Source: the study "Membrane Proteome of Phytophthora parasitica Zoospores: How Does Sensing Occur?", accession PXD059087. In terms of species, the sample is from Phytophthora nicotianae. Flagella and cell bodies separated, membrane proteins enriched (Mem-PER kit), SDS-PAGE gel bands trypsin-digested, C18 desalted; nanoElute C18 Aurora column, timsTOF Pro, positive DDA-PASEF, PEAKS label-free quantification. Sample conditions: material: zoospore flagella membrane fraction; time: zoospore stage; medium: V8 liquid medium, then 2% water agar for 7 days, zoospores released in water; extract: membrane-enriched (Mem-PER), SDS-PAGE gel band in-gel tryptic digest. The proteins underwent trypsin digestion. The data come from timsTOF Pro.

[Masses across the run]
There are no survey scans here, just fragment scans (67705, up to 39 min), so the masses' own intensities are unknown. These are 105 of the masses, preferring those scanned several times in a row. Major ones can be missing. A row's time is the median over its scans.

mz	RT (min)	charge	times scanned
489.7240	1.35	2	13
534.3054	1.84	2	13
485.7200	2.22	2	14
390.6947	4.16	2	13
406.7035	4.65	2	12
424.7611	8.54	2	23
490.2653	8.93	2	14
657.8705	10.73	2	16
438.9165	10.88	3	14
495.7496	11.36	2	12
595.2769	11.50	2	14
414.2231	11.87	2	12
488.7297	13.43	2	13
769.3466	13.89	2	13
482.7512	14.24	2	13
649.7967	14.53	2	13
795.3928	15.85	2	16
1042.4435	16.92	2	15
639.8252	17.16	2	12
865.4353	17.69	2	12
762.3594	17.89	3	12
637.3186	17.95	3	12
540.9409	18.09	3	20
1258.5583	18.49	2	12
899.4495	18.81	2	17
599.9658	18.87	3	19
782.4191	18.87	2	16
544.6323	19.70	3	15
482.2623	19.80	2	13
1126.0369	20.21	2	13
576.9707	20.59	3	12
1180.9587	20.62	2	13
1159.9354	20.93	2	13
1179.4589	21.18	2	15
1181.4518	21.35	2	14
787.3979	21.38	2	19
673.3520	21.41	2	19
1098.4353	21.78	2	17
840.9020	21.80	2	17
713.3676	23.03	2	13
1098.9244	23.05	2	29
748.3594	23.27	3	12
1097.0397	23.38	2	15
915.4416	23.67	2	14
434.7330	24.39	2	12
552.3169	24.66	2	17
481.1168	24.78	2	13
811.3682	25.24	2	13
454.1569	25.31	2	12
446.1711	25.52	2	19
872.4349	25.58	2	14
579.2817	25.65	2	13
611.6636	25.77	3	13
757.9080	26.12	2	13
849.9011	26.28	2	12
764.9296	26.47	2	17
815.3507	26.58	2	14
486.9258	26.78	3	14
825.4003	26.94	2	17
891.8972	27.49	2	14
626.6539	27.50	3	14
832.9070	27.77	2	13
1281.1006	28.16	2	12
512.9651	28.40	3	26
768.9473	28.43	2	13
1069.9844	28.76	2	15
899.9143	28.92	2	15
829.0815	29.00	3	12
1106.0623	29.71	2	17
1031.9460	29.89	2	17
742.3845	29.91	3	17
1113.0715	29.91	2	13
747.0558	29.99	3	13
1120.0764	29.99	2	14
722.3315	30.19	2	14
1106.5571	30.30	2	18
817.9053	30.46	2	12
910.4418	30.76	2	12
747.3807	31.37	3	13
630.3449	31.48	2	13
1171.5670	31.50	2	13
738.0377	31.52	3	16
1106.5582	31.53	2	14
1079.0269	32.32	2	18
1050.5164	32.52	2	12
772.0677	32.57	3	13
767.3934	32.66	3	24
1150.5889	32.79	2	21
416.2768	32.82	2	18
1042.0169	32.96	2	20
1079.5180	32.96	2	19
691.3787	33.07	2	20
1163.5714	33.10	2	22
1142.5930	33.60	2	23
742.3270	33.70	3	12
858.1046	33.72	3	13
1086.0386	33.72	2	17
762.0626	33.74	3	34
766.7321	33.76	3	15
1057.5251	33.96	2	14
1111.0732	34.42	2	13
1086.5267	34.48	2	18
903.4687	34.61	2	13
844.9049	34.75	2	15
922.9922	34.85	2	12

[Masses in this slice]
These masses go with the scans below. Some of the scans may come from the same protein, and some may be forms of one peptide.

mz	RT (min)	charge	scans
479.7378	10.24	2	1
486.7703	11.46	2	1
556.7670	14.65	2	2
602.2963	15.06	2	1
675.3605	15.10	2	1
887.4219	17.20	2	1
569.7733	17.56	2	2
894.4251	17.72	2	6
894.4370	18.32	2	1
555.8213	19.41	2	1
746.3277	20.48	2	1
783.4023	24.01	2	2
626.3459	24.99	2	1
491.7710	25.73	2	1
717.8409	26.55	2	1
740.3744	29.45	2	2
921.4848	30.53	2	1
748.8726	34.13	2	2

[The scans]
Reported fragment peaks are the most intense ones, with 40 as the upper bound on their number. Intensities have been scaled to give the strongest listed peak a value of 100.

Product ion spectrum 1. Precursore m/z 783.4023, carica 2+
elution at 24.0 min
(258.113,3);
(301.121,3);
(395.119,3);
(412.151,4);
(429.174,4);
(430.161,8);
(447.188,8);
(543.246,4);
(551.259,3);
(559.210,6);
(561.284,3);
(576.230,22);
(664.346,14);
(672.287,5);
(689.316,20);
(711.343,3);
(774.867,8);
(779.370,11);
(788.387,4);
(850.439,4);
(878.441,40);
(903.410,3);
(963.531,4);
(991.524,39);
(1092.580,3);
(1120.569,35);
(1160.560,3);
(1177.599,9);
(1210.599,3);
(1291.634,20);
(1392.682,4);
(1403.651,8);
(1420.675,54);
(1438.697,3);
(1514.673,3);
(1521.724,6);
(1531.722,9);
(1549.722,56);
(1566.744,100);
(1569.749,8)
Rank 1: no peptide assigned

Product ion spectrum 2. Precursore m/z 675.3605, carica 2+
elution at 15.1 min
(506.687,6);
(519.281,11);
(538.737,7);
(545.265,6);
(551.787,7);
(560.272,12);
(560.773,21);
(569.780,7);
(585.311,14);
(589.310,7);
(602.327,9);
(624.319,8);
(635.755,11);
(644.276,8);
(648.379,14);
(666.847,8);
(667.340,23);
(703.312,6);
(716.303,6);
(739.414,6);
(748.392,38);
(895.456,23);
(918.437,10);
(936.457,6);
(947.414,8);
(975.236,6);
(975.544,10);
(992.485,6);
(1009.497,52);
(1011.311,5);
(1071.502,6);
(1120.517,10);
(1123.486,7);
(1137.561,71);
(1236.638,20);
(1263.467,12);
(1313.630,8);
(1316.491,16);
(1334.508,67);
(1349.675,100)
Rank 1: IVQNFTQEATAK - very strong, 99%
Source protein: Uncharacterized protein (AM587_10010039, A0A0W8C3R1)
Peak annotations:
- 1137.56: y10
- 1009.50: y9
- 748.39: y7
- 895.46: y8
- 560.77: y10-NH3^2
- 1236.64: y11
- 585.31: b5-NH3
- 560.27: y10-H2O^2
- 519.28: y5
- 1120.52: y10-NH3
- 602.33: b5
- 666.85: prec-NH3^2
- 992.49: y9-NH3

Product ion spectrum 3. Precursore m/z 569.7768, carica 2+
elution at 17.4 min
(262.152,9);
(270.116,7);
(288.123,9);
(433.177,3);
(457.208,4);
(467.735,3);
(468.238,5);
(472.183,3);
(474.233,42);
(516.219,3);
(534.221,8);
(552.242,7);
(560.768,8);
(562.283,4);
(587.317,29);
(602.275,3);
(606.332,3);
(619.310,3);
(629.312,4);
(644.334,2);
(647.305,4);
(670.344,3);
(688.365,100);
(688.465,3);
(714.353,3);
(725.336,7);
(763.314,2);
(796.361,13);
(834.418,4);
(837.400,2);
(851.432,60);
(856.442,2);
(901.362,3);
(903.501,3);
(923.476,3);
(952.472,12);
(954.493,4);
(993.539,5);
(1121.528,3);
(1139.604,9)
Rank 1: DATYTLPDSR - very strong, 99%
Source protein: a variant or close relative of Uncharacterized protein (L915_15067, W2G7Z7)
Peak annotations:
- 688.37: y6
- 851.43: y7
- 474.23: y4
- 587.32: y5
- 952.47: y8
- 262.15: y2
- 288.12: b3
- 560.77: prec-H2O^2
- 534.22: b5-H2O
- 457.21: y4-NH3
- 647.31: b6-H2O
- 467.74: y8-H2O^2
- 433.18: b4-H2O

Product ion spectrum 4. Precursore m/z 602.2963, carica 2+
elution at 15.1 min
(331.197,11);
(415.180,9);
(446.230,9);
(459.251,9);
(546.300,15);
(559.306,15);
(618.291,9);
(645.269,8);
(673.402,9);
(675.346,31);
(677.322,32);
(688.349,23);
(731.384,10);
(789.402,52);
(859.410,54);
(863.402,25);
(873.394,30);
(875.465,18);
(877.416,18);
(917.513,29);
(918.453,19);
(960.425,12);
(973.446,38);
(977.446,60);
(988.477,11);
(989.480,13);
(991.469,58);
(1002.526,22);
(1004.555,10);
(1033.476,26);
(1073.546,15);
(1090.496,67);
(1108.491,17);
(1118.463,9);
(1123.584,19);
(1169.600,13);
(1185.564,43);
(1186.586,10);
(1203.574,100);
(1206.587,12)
Rank 1: LGDETELDPSK - very strong, 99%
Source protein: Complex I intermediate-associated protein 30 (AM587_10009425, A0A0W8CIS1)
Peak annotations:
- 1203.57: prec
- 1090.50: y10
- 789.40: y7
- 873.39: b8
- 1033.48: y9
- 688.35: y6
- 918.45: y8
- 559.31: y5
- 331.20: y3
- 446.23: y4
- 415.18: b4
- 645.27: b6

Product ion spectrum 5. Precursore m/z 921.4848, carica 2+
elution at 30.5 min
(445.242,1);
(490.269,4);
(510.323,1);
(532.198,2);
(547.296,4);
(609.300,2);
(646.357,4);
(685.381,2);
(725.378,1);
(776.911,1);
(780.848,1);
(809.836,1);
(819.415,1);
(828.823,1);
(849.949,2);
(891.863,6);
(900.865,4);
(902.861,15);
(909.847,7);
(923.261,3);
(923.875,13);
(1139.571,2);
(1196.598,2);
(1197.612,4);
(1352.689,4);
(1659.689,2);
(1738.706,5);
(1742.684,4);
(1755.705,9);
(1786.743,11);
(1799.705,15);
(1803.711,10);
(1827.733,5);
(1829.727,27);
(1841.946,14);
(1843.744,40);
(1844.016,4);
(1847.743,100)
Rank 1: SGFVVGVGSGSTVVYAAER - strong, 90%
Source protein: Ribose-5-phosphate isomerase (AM587_10012473, A0A0W8CG49)
Peak annotations:
- 1841.95: prec
- 1352.69: y14
- 646.36: b7
- 547.30: b6
- 490.27: b5
- 609.30: y5
- 1139.57: y11
- 1196.60: y12
- 685.38: b8-H2O

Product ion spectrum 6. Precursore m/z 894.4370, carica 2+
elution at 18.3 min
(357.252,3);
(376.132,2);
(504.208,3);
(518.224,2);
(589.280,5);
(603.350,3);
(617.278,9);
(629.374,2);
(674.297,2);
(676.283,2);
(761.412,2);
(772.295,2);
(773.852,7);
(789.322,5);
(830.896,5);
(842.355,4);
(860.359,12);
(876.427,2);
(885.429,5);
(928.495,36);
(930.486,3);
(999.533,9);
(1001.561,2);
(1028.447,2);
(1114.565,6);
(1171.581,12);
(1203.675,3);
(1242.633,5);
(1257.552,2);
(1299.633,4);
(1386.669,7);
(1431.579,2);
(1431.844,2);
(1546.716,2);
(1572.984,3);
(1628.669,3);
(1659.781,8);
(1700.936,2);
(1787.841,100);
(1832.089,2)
Rank 1: GAIC(cam)SGAGDAPAGTAC(pam)PLK - weak, 40%
Source protein: Uncharacterized protein (L915_15067, W2G7Z7), if the peptide is right
Peak annotations:
- 1787.84: prec
- 928.50: y9
- 860.36: b10
- 1171.58: y12
- 999.53: y10
- 617.28: b7
- 1659.78: y17
- 773.85: y16^2
- 1386.67: y15
- 1114.57: y11
- 789.32: b9
- 1242.63: y13
- 885.43: prec-H2O^2
- 589.28: a7
- 1299.63: y14
- 842.36: b10-H2O
- 357.25: y3
- 674.30: b8
- 1257.55: b15
- 1546.72: y16
- 1028.45: b12
- 376.13: int. C(cam)SGA
- 1431.58: b16

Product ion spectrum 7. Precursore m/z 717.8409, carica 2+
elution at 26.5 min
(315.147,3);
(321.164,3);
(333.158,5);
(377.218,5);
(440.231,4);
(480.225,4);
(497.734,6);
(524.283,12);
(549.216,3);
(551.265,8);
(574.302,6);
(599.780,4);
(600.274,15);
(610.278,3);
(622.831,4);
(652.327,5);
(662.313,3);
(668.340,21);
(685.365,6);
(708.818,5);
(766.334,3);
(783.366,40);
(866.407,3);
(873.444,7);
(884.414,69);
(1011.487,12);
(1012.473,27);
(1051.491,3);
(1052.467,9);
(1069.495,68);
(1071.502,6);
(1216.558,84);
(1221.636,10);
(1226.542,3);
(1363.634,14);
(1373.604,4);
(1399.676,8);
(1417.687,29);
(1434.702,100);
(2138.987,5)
Rank 1: AFFGQTDGSFTTR - very strong, 99%
Source protein: Ribose-5-phosphate isomerase (AM587_10012473, A0A0W8CG49)
Peak annotations:
- 1216.56: y11
- 884.41: y8
- 1069.50: y10
- 783.37: y7
- 1012.47: y9
- 668.34: y6
- 600.27: y11-NH3^2
- 1363.63: y12
- 524.28: y4
- 1052.47: y10-NH3
- 551.27: b5
- 497.73: y9-H2O^2
- 333.16: int. FGQ
- 377.22: y3
- 480.23: int. FFGQ
- 599.78: y11-H2O^2
- 866.41: y8-H2O
- 1051.49: y10-H2O
- 766.33: y7-NH3

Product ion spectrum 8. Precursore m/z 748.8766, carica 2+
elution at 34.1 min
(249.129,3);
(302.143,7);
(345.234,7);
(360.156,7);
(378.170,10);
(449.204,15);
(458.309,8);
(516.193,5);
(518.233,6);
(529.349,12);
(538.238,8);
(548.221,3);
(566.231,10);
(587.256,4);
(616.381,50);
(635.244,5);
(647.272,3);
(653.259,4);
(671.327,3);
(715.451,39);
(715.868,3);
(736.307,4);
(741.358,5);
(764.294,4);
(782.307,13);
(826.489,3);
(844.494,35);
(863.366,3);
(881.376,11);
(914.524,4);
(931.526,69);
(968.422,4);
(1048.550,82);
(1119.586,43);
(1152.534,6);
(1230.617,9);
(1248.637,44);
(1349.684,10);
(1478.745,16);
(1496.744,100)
Rank 1: TM(diox)LAM(ox)GEVSAPTLK - very weak, 25%; alternatively TM(diox)LAM(ox)GESVAPTLK - very weak, 15%
These differ by one swap of neighbours.
Peak annotations (best match):
- 1496.74: prec
- 1048.55: y10
- 1119.59: y11
- 844.49: y8
- 449.20: b4
- 782.31: b7
- 881.38: b8
- 378.17: b3
- 360.16: b3-H2O
- 635.24: b6-H2O
- 764.29: b7-H2O
- 968.42: b9
- 653.26: b6
- 863.37: b8-H2O

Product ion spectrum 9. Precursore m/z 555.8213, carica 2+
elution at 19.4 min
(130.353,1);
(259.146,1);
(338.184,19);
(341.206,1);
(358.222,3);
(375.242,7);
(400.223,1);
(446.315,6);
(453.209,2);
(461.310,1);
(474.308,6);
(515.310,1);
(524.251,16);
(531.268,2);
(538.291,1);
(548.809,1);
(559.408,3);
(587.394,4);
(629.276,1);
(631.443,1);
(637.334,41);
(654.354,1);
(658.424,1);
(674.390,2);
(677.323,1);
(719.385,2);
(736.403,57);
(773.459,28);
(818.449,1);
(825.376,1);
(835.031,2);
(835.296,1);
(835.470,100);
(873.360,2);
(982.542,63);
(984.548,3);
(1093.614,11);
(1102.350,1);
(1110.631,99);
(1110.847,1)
Rank 1: KFVVIADYR - very strong, 99%
Source protein: Ribose-5-phosphate isomerase (AM587_10012473, A0A0W8CG49)
Peak annotations:
- 835.47: y7
- 1110.63: prec
- 982.54: y8
- 736.40: y6
- 637.33: y5
- 773.46: b7
- 338.18: y2
- 524.25: y4
- 375.24: b3
- 474.31: b4
- 446.32: a4
- 587.39: b5
- 453.21: y3
- 259.15: b2-NH3
- 658.42: b6
- 818.45: y7-NH3

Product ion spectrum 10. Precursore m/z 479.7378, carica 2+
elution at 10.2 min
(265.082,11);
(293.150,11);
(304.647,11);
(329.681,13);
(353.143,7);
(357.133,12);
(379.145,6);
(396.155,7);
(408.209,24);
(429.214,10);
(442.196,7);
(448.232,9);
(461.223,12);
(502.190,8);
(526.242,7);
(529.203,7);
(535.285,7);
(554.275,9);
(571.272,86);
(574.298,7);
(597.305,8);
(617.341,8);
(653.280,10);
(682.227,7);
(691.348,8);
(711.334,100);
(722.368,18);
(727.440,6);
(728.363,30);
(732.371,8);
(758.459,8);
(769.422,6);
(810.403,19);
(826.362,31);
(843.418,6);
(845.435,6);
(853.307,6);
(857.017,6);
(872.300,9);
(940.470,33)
Rank 1: no peptide assigned

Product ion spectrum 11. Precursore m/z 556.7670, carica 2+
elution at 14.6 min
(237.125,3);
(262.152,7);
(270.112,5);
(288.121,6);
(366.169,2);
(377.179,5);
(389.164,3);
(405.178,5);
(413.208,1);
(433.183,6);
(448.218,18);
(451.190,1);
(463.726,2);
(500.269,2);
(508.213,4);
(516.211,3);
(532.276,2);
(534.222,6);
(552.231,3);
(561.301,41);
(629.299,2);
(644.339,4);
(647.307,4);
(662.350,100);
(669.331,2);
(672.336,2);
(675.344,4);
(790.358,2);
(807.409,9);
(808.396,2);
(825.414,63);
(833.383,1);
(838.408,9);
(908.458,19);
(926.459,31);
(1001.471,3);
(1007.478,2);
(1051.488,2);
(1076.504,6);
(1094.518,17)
Rank 1: DATYTLADSR - very strong, 99%
Source protein: Uncharacterized protein (L915_15067, W2G7Z7)
Peak annotations:
- 662.35: y6
- 825.41: y7
- 561.30: y5
- 926.46: y8
- 908.46: y8-H2O
- 448.22: y4
- 807.41: y7-H2O
- 262.15: y2
- 534.22: b5-H2O
- 288.12: b3
- 377.18: y3
- 270.11: b3-H2O
- 644.34: y6-H2O
- 647.31: b6-H2O
- 552.23: b5
- 366.17: int. TYT
- 808.40: y7-NH3
- 413.21: y7^2
- 451.19: b4

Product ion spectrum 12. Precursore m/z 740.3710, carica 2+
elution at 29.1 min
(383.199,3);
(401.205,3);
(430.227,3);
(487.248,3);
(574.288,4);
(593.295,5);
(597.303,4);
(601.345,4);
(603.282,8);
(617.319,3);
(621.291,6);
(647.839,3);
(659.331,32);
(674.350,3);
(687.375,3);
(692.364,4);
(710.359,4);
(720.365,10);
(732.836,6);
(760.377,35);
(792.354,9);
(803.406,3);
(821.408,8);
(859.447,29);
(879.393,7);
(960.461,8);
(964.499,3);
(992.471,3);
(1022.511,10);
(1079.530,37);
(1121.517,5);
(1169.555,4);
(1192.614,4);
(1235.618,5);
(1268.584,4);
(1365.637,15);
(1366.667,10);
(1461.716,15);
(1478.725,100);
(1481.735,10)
Rank 1: GETLGYVTPWNSR - very strong, 99%
Source protein: Chitinase domain-containing protein 1 (AM587_10016638, W2LN82)
Peak annotations:
- 1079.53: y9
- 760.38: y6
- 659.33: y5
- 859.45: y7
- 1022.51: y8
- 720.37: b7
- 603.28: b6-H2O
- 821.41: b8
- 621.29: b6
- 593.30: a6
- 692.36: a7
- 1192.61: y10
- 401.21: b4
- 430.23: y7^2
- 383.20: b4-H2O

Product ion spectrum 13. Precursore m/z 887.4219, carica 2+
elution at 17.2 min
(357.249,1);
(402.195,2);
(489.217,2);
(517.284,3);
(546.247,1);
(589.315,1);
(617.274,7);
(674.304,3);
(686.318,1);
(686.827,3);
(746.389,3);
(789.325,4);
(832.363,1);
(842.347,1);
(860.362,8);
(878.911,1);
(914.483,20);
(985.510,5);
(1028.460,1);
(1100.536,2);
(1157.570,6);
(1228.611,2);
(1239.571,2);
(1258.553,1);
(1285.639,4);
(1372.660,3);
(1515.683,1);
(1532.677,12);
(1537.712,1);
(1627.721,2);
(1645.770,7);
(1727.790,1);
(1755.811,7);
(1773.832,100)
Rank 1: GAIC(cam)SGAGDAPAGTAC(cam)PLK - very strong, 99%
Source protein: Uncharacterized protein (L915_15067, W2G7Z7)
Peak annotations:
- 1773.83: prec
- 914.48: y9
- 1532.68: y16
- 860.36: b10
- 1645.77: y17
- 617.27: b7
- 1157.57: y12
- 985.51: y10
- 1285.64: y14
- 789.33: b9
- 517.28: y4
- 746.39: y7
- 686.83: y15^2
- 674.30: b8
- 1372.66: y15
- 1228.61: y13
- 1100.54: y11
- 1239.57: b15-H2O
- 1627.72: b18
- 489.22: b5
- 878.91: prec-NH3^2
- 832.36: a10
- 1515.68: y16-NH3
- 1028.46: b12
- 842.35: b10-H2O
- 357.25: y3
- 546.25: b6

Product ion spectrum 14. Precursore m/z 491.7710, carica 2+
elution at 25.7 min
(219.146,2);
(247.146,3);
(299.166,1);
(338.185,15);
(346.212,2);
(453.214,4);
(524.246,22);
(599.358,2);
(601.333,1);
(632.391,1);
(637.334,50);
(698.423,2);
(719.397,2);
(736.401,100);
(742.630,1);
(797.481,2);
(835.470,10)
Relative to scan 9, this peptide measures about 128.10 Da lighter. The peaks in common include that scan's y2, y3, y4, y5, y6 and y7. Moved by the same mass: scan 9's b3 to 247.15 (b2 here), b4 to 346.21 (b3 here).
Rank 1: FVVIADYR - very strong, 99%
Source protein: Ribose-5-phosphate isomerase (AM587_10012473, A0A0W8CG49)
Peak annotations:
- 736.40: y6
- 637.33: y5
- 524.25: y4
- 338.19: y2
- 835.47: y7
- 453.21: y3
- 247.15: b2
- 219.15: a2
- 346.21: b3

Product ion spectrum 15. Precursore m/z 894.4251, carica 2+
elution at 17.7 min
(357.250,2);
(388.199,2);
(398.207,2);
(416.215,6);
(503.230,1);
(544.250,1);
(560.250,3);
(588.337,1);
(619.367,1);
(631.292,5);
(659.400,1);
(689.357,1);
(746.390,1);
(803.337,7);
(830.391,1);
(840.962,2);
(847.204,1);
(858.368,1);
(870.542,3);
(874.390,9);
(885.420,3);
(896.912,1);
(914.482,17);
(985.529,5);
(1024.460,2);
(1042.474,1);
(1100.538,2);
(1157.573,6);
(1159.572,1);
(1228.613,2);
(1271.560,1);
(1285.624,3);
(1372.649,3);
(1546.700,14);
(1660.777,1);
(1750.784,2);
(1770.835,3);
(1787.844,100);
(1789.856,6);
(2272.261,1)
Compared with scan 13, this peptide measures about 14.01 Da heavier. The peaks in common include scan 13's y7, y9, y10, y11, y12, y13, y14 and y15. Moved by the same mass: scan 13's b5 to 503.23, b6 to 560.25, b7 to 631.29, b9 to 803.34, b12 to 1042.47.
Rank 1: GAIC(pam)SGAGDAPAGTAC(cam)PLK - strong, 90%
Source protein: Uncharacterized protein (L915_15067, W2G7Z7)
Peak annotations:
- 1787.84: prec
- 914.48: y9
- 1546.70: y16
- 803.34: b9
- 1157.57: y12
- 631.29: b7
- 985.53: y10
- 1285.62: y14
- 1372.65: y15
- 560.25: b6
- 885.42: prec-H2O^2
- 1228.61: y13
- 398.21: int. PAGTA
- 357.25: y3
- 1100.54: y11
- 1024.46: b12-H2O
- 1042.47: b12
- 1271.56: b15
- 746.39: y7
- 830.39: y17^2
- 689.36: y6
- 503.23: b5

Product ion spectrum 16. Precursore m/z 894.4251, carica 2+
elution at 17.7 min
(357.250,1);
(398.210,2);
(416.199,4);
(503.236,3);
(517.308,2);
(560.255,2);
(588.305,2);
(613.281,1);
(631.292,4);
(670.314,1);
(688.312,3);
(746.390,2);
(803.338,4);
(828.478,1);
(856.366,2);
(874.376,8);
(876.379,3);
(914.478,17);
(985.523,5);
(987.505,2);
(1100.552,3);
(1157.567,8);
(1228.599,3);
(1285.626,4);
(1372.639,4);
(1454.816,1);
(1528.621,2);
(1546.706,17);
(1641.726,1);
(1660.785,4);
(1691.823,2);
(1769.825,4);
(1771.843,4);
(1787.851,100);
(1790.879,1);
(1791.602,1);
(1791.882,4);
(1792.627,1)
The same precursor as scan 15 and at about the same time. The peaks in common include scan 15's y9, y10, y11, y12, y13, y14, y15 and y16.
Rank 1: GAIC(pam)SGAGDAPAGTAC(cam)PLK - strong, 90%
Source protein: Uncharacterized protein (L915_15067, W2G7Z7)
Peak annotations:
- 1787.85: prec
- 914.48: y9
- 1546.71: y16
- 874.38: b10
- 1157.57: y12
- 985.52: y10
- 416.20: b4
- 1285.63: y14
- 1372.64: y15
- 803.34: b9
- 631.29: b7
- 503.24: b5
- 688.31: b8
- 1228.60: y13
- 1100.55: y11
- 856.37: b10-H2O
- 560.26: b6
- 746.39: y7
- 613.28: b7-H2O
- 1641.73: b18
- 357.25: y3

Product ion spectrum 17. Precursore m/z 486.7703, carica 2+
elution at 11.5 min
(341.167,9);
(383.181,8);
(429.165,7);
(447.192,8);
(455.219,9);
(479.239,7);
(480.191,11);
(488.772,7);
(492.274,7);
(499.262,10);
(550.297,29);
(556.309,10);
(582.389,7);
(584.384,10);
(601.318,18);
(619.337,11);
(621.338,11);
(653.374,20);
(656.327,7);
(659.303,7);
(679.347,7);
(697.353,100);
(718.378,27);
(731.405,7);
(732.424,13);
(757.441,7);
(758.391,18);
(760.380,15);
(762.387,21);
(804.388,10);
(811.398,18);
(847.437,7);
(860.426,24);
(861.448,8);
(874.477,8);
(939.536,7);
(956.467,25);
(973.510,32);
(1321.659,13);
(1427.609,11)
Rank 1: none found

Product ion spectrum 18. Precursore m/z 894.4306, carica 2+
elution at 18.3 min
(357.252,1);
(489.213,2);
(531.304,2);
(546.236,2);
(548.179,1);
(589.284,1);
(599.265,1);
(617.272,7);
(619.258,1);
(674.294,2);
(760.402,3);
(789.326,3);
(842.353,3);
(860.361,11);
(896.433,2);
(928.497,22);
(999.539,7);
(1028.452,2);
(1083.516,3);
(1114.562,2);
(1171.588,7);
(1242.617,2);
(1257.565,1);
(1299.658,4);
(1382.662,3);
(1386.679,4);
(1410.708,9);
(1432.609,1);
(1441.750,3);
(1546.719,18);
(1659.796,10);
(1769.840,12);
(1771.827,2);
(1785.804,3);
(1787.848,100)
Relative to scan 13, this peptide measures about 14.02 Da heavier. Recurring here: that scan's b5, b6, b7, b8, b9, b10, b12 and y3. Moved by the same mass: scan 13's y4 to 531.30, y7 to 760.40, y9 to 928.50, y10 to 999.54, y11 to 1114.56.
Rank 1: GAIC(cam)SGAGDAPAGTAC(pam)PLK - moderate, 70%
Source protein: Uncharacterized protein (L915_15067, W2G7Z7), if the peptide is right
Peak annotations:
- 1787.85: prec
- 928.50: y9
- 1546.72: y16
- 860.36: b10
- 1659.80: y17
- 617.27: b7
- 1171.59: y12
- 999.54: y10
- 1386.68: y15
- 1299.66: y14
- 789.33: b9
- 842.35: b10-H2O
- 760.40: y7
- 1242.62: y13
- 531.30: y4
- 674.29: b8
- 546.24: b6
- 489.21: b5
- 1028.45: b12
- 1114.56: y11
- 357.25: y3
- 599.27: b7-H2O
- 1257.57: b15
- 589.28: a7

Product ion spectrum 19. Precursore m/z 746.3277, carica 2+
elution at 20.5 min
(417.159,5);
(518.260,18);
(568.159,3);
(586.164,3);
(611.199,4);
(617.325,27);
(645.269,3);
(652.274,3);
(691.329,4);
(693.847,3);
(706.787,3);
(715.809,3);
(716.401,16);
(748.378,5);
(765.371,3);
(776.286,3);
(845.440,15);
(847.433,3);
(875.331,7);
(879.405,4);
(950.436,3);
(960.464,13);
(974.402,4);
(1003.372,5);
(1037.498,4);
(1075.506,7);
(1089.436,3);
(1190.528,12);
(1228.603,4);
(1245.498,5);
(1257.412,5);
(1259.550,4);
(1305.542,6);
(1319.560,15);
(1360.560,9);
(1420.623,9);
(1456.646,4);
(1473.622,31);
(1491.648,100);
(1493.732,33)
Rank 1: ATEDDDEVVDRDL - very strong, 99%
Source protein: Translocation protein SEC62 (L915_06422, W2LFD7)
Peak annotations:
- 1491.65: prec
- 617.33: y5
- 518.26: y4
- 716.40: y6
- 845.44: y7
- 1319.56: y11
- 960.46: y8
- 1190.53: y10
- 1360.56: b12
- 1420.62: y12
- 1075.51: y9
- 875.33: b8
- 417.16: b4
- 974.40: b9
- 1089.44: b10

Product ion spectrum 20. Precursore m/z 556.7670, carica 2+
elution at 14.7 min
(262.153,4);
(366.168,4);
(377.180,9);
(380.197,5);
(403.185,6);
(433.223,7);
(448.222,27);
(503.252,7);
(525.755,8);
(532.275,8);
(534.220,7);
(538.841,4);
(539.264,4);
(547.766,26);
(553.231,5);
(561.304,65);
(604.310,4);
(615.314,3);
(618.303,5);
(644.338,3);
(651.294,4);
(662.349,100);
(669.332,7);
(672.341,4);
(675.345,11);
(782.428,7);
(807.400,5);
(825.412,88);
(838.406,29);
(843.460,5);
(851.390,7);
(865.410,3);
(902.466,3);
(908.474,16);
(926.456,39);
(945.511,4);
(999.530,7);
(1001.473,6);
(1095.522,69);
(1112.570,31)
Same precursor as scan 11 and at about the same time. The peaks in common include scan 11's y2, y3, y4, y5, y6, y7 and y8.
Rank 1: DATYTLADSR - very strong, 99%
Source protein: Uncharacterized protein (L915_15067, W2G7Z7)
Peak annotations:
- 662.35: y6
- 825.41: y7
- 561.30: y5
- 926.46: y8
- 448.22: y4
- 547.77: prec-H2O^2
- 377.18: y3
- 534.22: b5-H2O
- 851.39: b8
- 807.40: y7-H2O
- 366.17: int. TYT
- 262.15: y2
- 644.34: y6-H2O

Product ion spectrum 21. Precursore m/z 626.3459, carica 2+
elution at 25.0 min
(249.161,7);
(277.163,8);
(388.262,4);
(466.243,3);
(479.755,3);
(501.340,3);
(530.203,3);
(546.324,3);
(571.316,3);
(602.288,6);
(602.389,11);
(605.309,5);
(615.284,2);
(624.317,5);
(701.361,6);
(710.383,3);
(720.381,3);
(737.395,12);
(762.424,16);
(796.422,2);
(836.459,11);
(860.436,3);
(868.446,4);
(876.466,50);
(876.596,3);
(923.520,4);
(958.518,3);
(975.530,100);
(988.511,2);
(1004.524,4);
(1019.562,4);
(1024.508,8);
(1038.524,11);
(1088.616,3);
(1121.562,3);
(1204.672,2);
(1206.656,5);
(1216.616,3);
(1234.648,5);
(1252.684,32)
Rank 1: YIVNC(cam)TILQK - very strong, 99%
Source protein: Dynein light chain Tctex-type 1 (AM588_10006605, A0A0W8DEW3)
Peak annotations:
- 975.53: y8
- 876.47: y7
- 762.42: y6
- 602.39: y5
- 249.16: a2
- 388.26: y3
- 479.76: y8-NH3^2
- 1088.62: y9
- 958.52: y8-NH3
- 501.34: y4
Likely also present: IVDSVLSAYQR/2 at m/z 625.84, with y3 466.24, y6 737.40, y7 836.46, y9 1038.52

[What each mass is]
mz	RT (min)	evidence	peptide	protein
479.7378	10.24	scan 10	unlabelled	-
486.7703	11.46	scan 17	unlabelled	-
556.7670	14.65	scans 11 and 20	DATYTLADSR	Uncharacterized protein (W2G7Z7)
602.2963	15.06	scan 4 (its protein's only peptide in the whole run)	LGDETELDPSK	Complex I intermediate-associated protein 30 (A0A0W8CIS1) (rests on one peptide)
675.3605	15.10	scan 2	IVQNFTQEATAK	Uncharacterized protein (A0A0W8C3R1)
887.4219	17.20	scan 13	GAIC(cam)SGAGDAPAGTAC(cam)PLK	Uncharacterized protein (W2G7Z7)
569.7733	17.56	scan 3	DATYTLPDSR	a variant or close relative of Uncharacterized protein (W2G7Z7)
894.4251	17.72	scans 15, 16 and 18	GAIC(pam)SGAGDAPAGTAC(cam)PLK	Uncharacterized protein (W2G7Z7)
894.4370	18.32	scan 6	GAIC(cam)SGAGDAPAGTAC(pam)PLK (only a guess)	Uncharacterized protein (W2G7Z7), if the peptide is right
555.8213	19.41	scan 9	KFVVIADYR	Ribose-5-phosphate isomerase (A0A0W8CG49)
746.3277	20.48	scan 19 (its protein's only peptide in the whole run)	ATEDDDEVVDRDL	Translocation protein SEC62 (W2LFD7) (rests on one peptide)
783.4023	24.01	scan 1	unlabelled	-
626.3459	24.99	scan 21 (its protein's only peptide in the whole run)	YIVNC(cam)TILQK	Dynein light chain Tctex-type 1 (A0A0W8DEW3) (rests on one peptide)
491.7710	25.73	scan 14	FVVIADYR	Ribose-5-phosphate isomerase (A0A0W8CG49)
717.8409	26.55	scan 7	AFFGQTDGSFTTR	Ribose-5-phosphate isomerase (A0A0W8CG49)
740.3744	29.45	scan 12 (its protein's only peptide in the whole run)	GETLGYVTPWNSR	Chitinase domain-containing protein 1 (W2LN82) (rests on one peptide)
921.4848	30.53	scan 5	SGFVVGVGSGSTVVYAAER	Ribose-5-phosphate isomerase (A0A0W8CG49)
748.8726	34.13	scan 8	TM(diox)LAM(ox)GEVSAPTLK (only a guess)	-

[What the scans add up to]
- Scans 3, 11, 13, 15, 16 and 20: 3 peptides of Uncharacterized protein (L915_15067, W2G7Z7) or of its close relatives. Scans 6 and 18 may belong here too.
- Scans 5, 7, 9 and 14: 4 peptides of Ribose-5-phosphate isomerase (AM587_10012473, A0A0W8CG49). These scans cover residues 23-41, 119-127 and 222-234 of its 241 residues.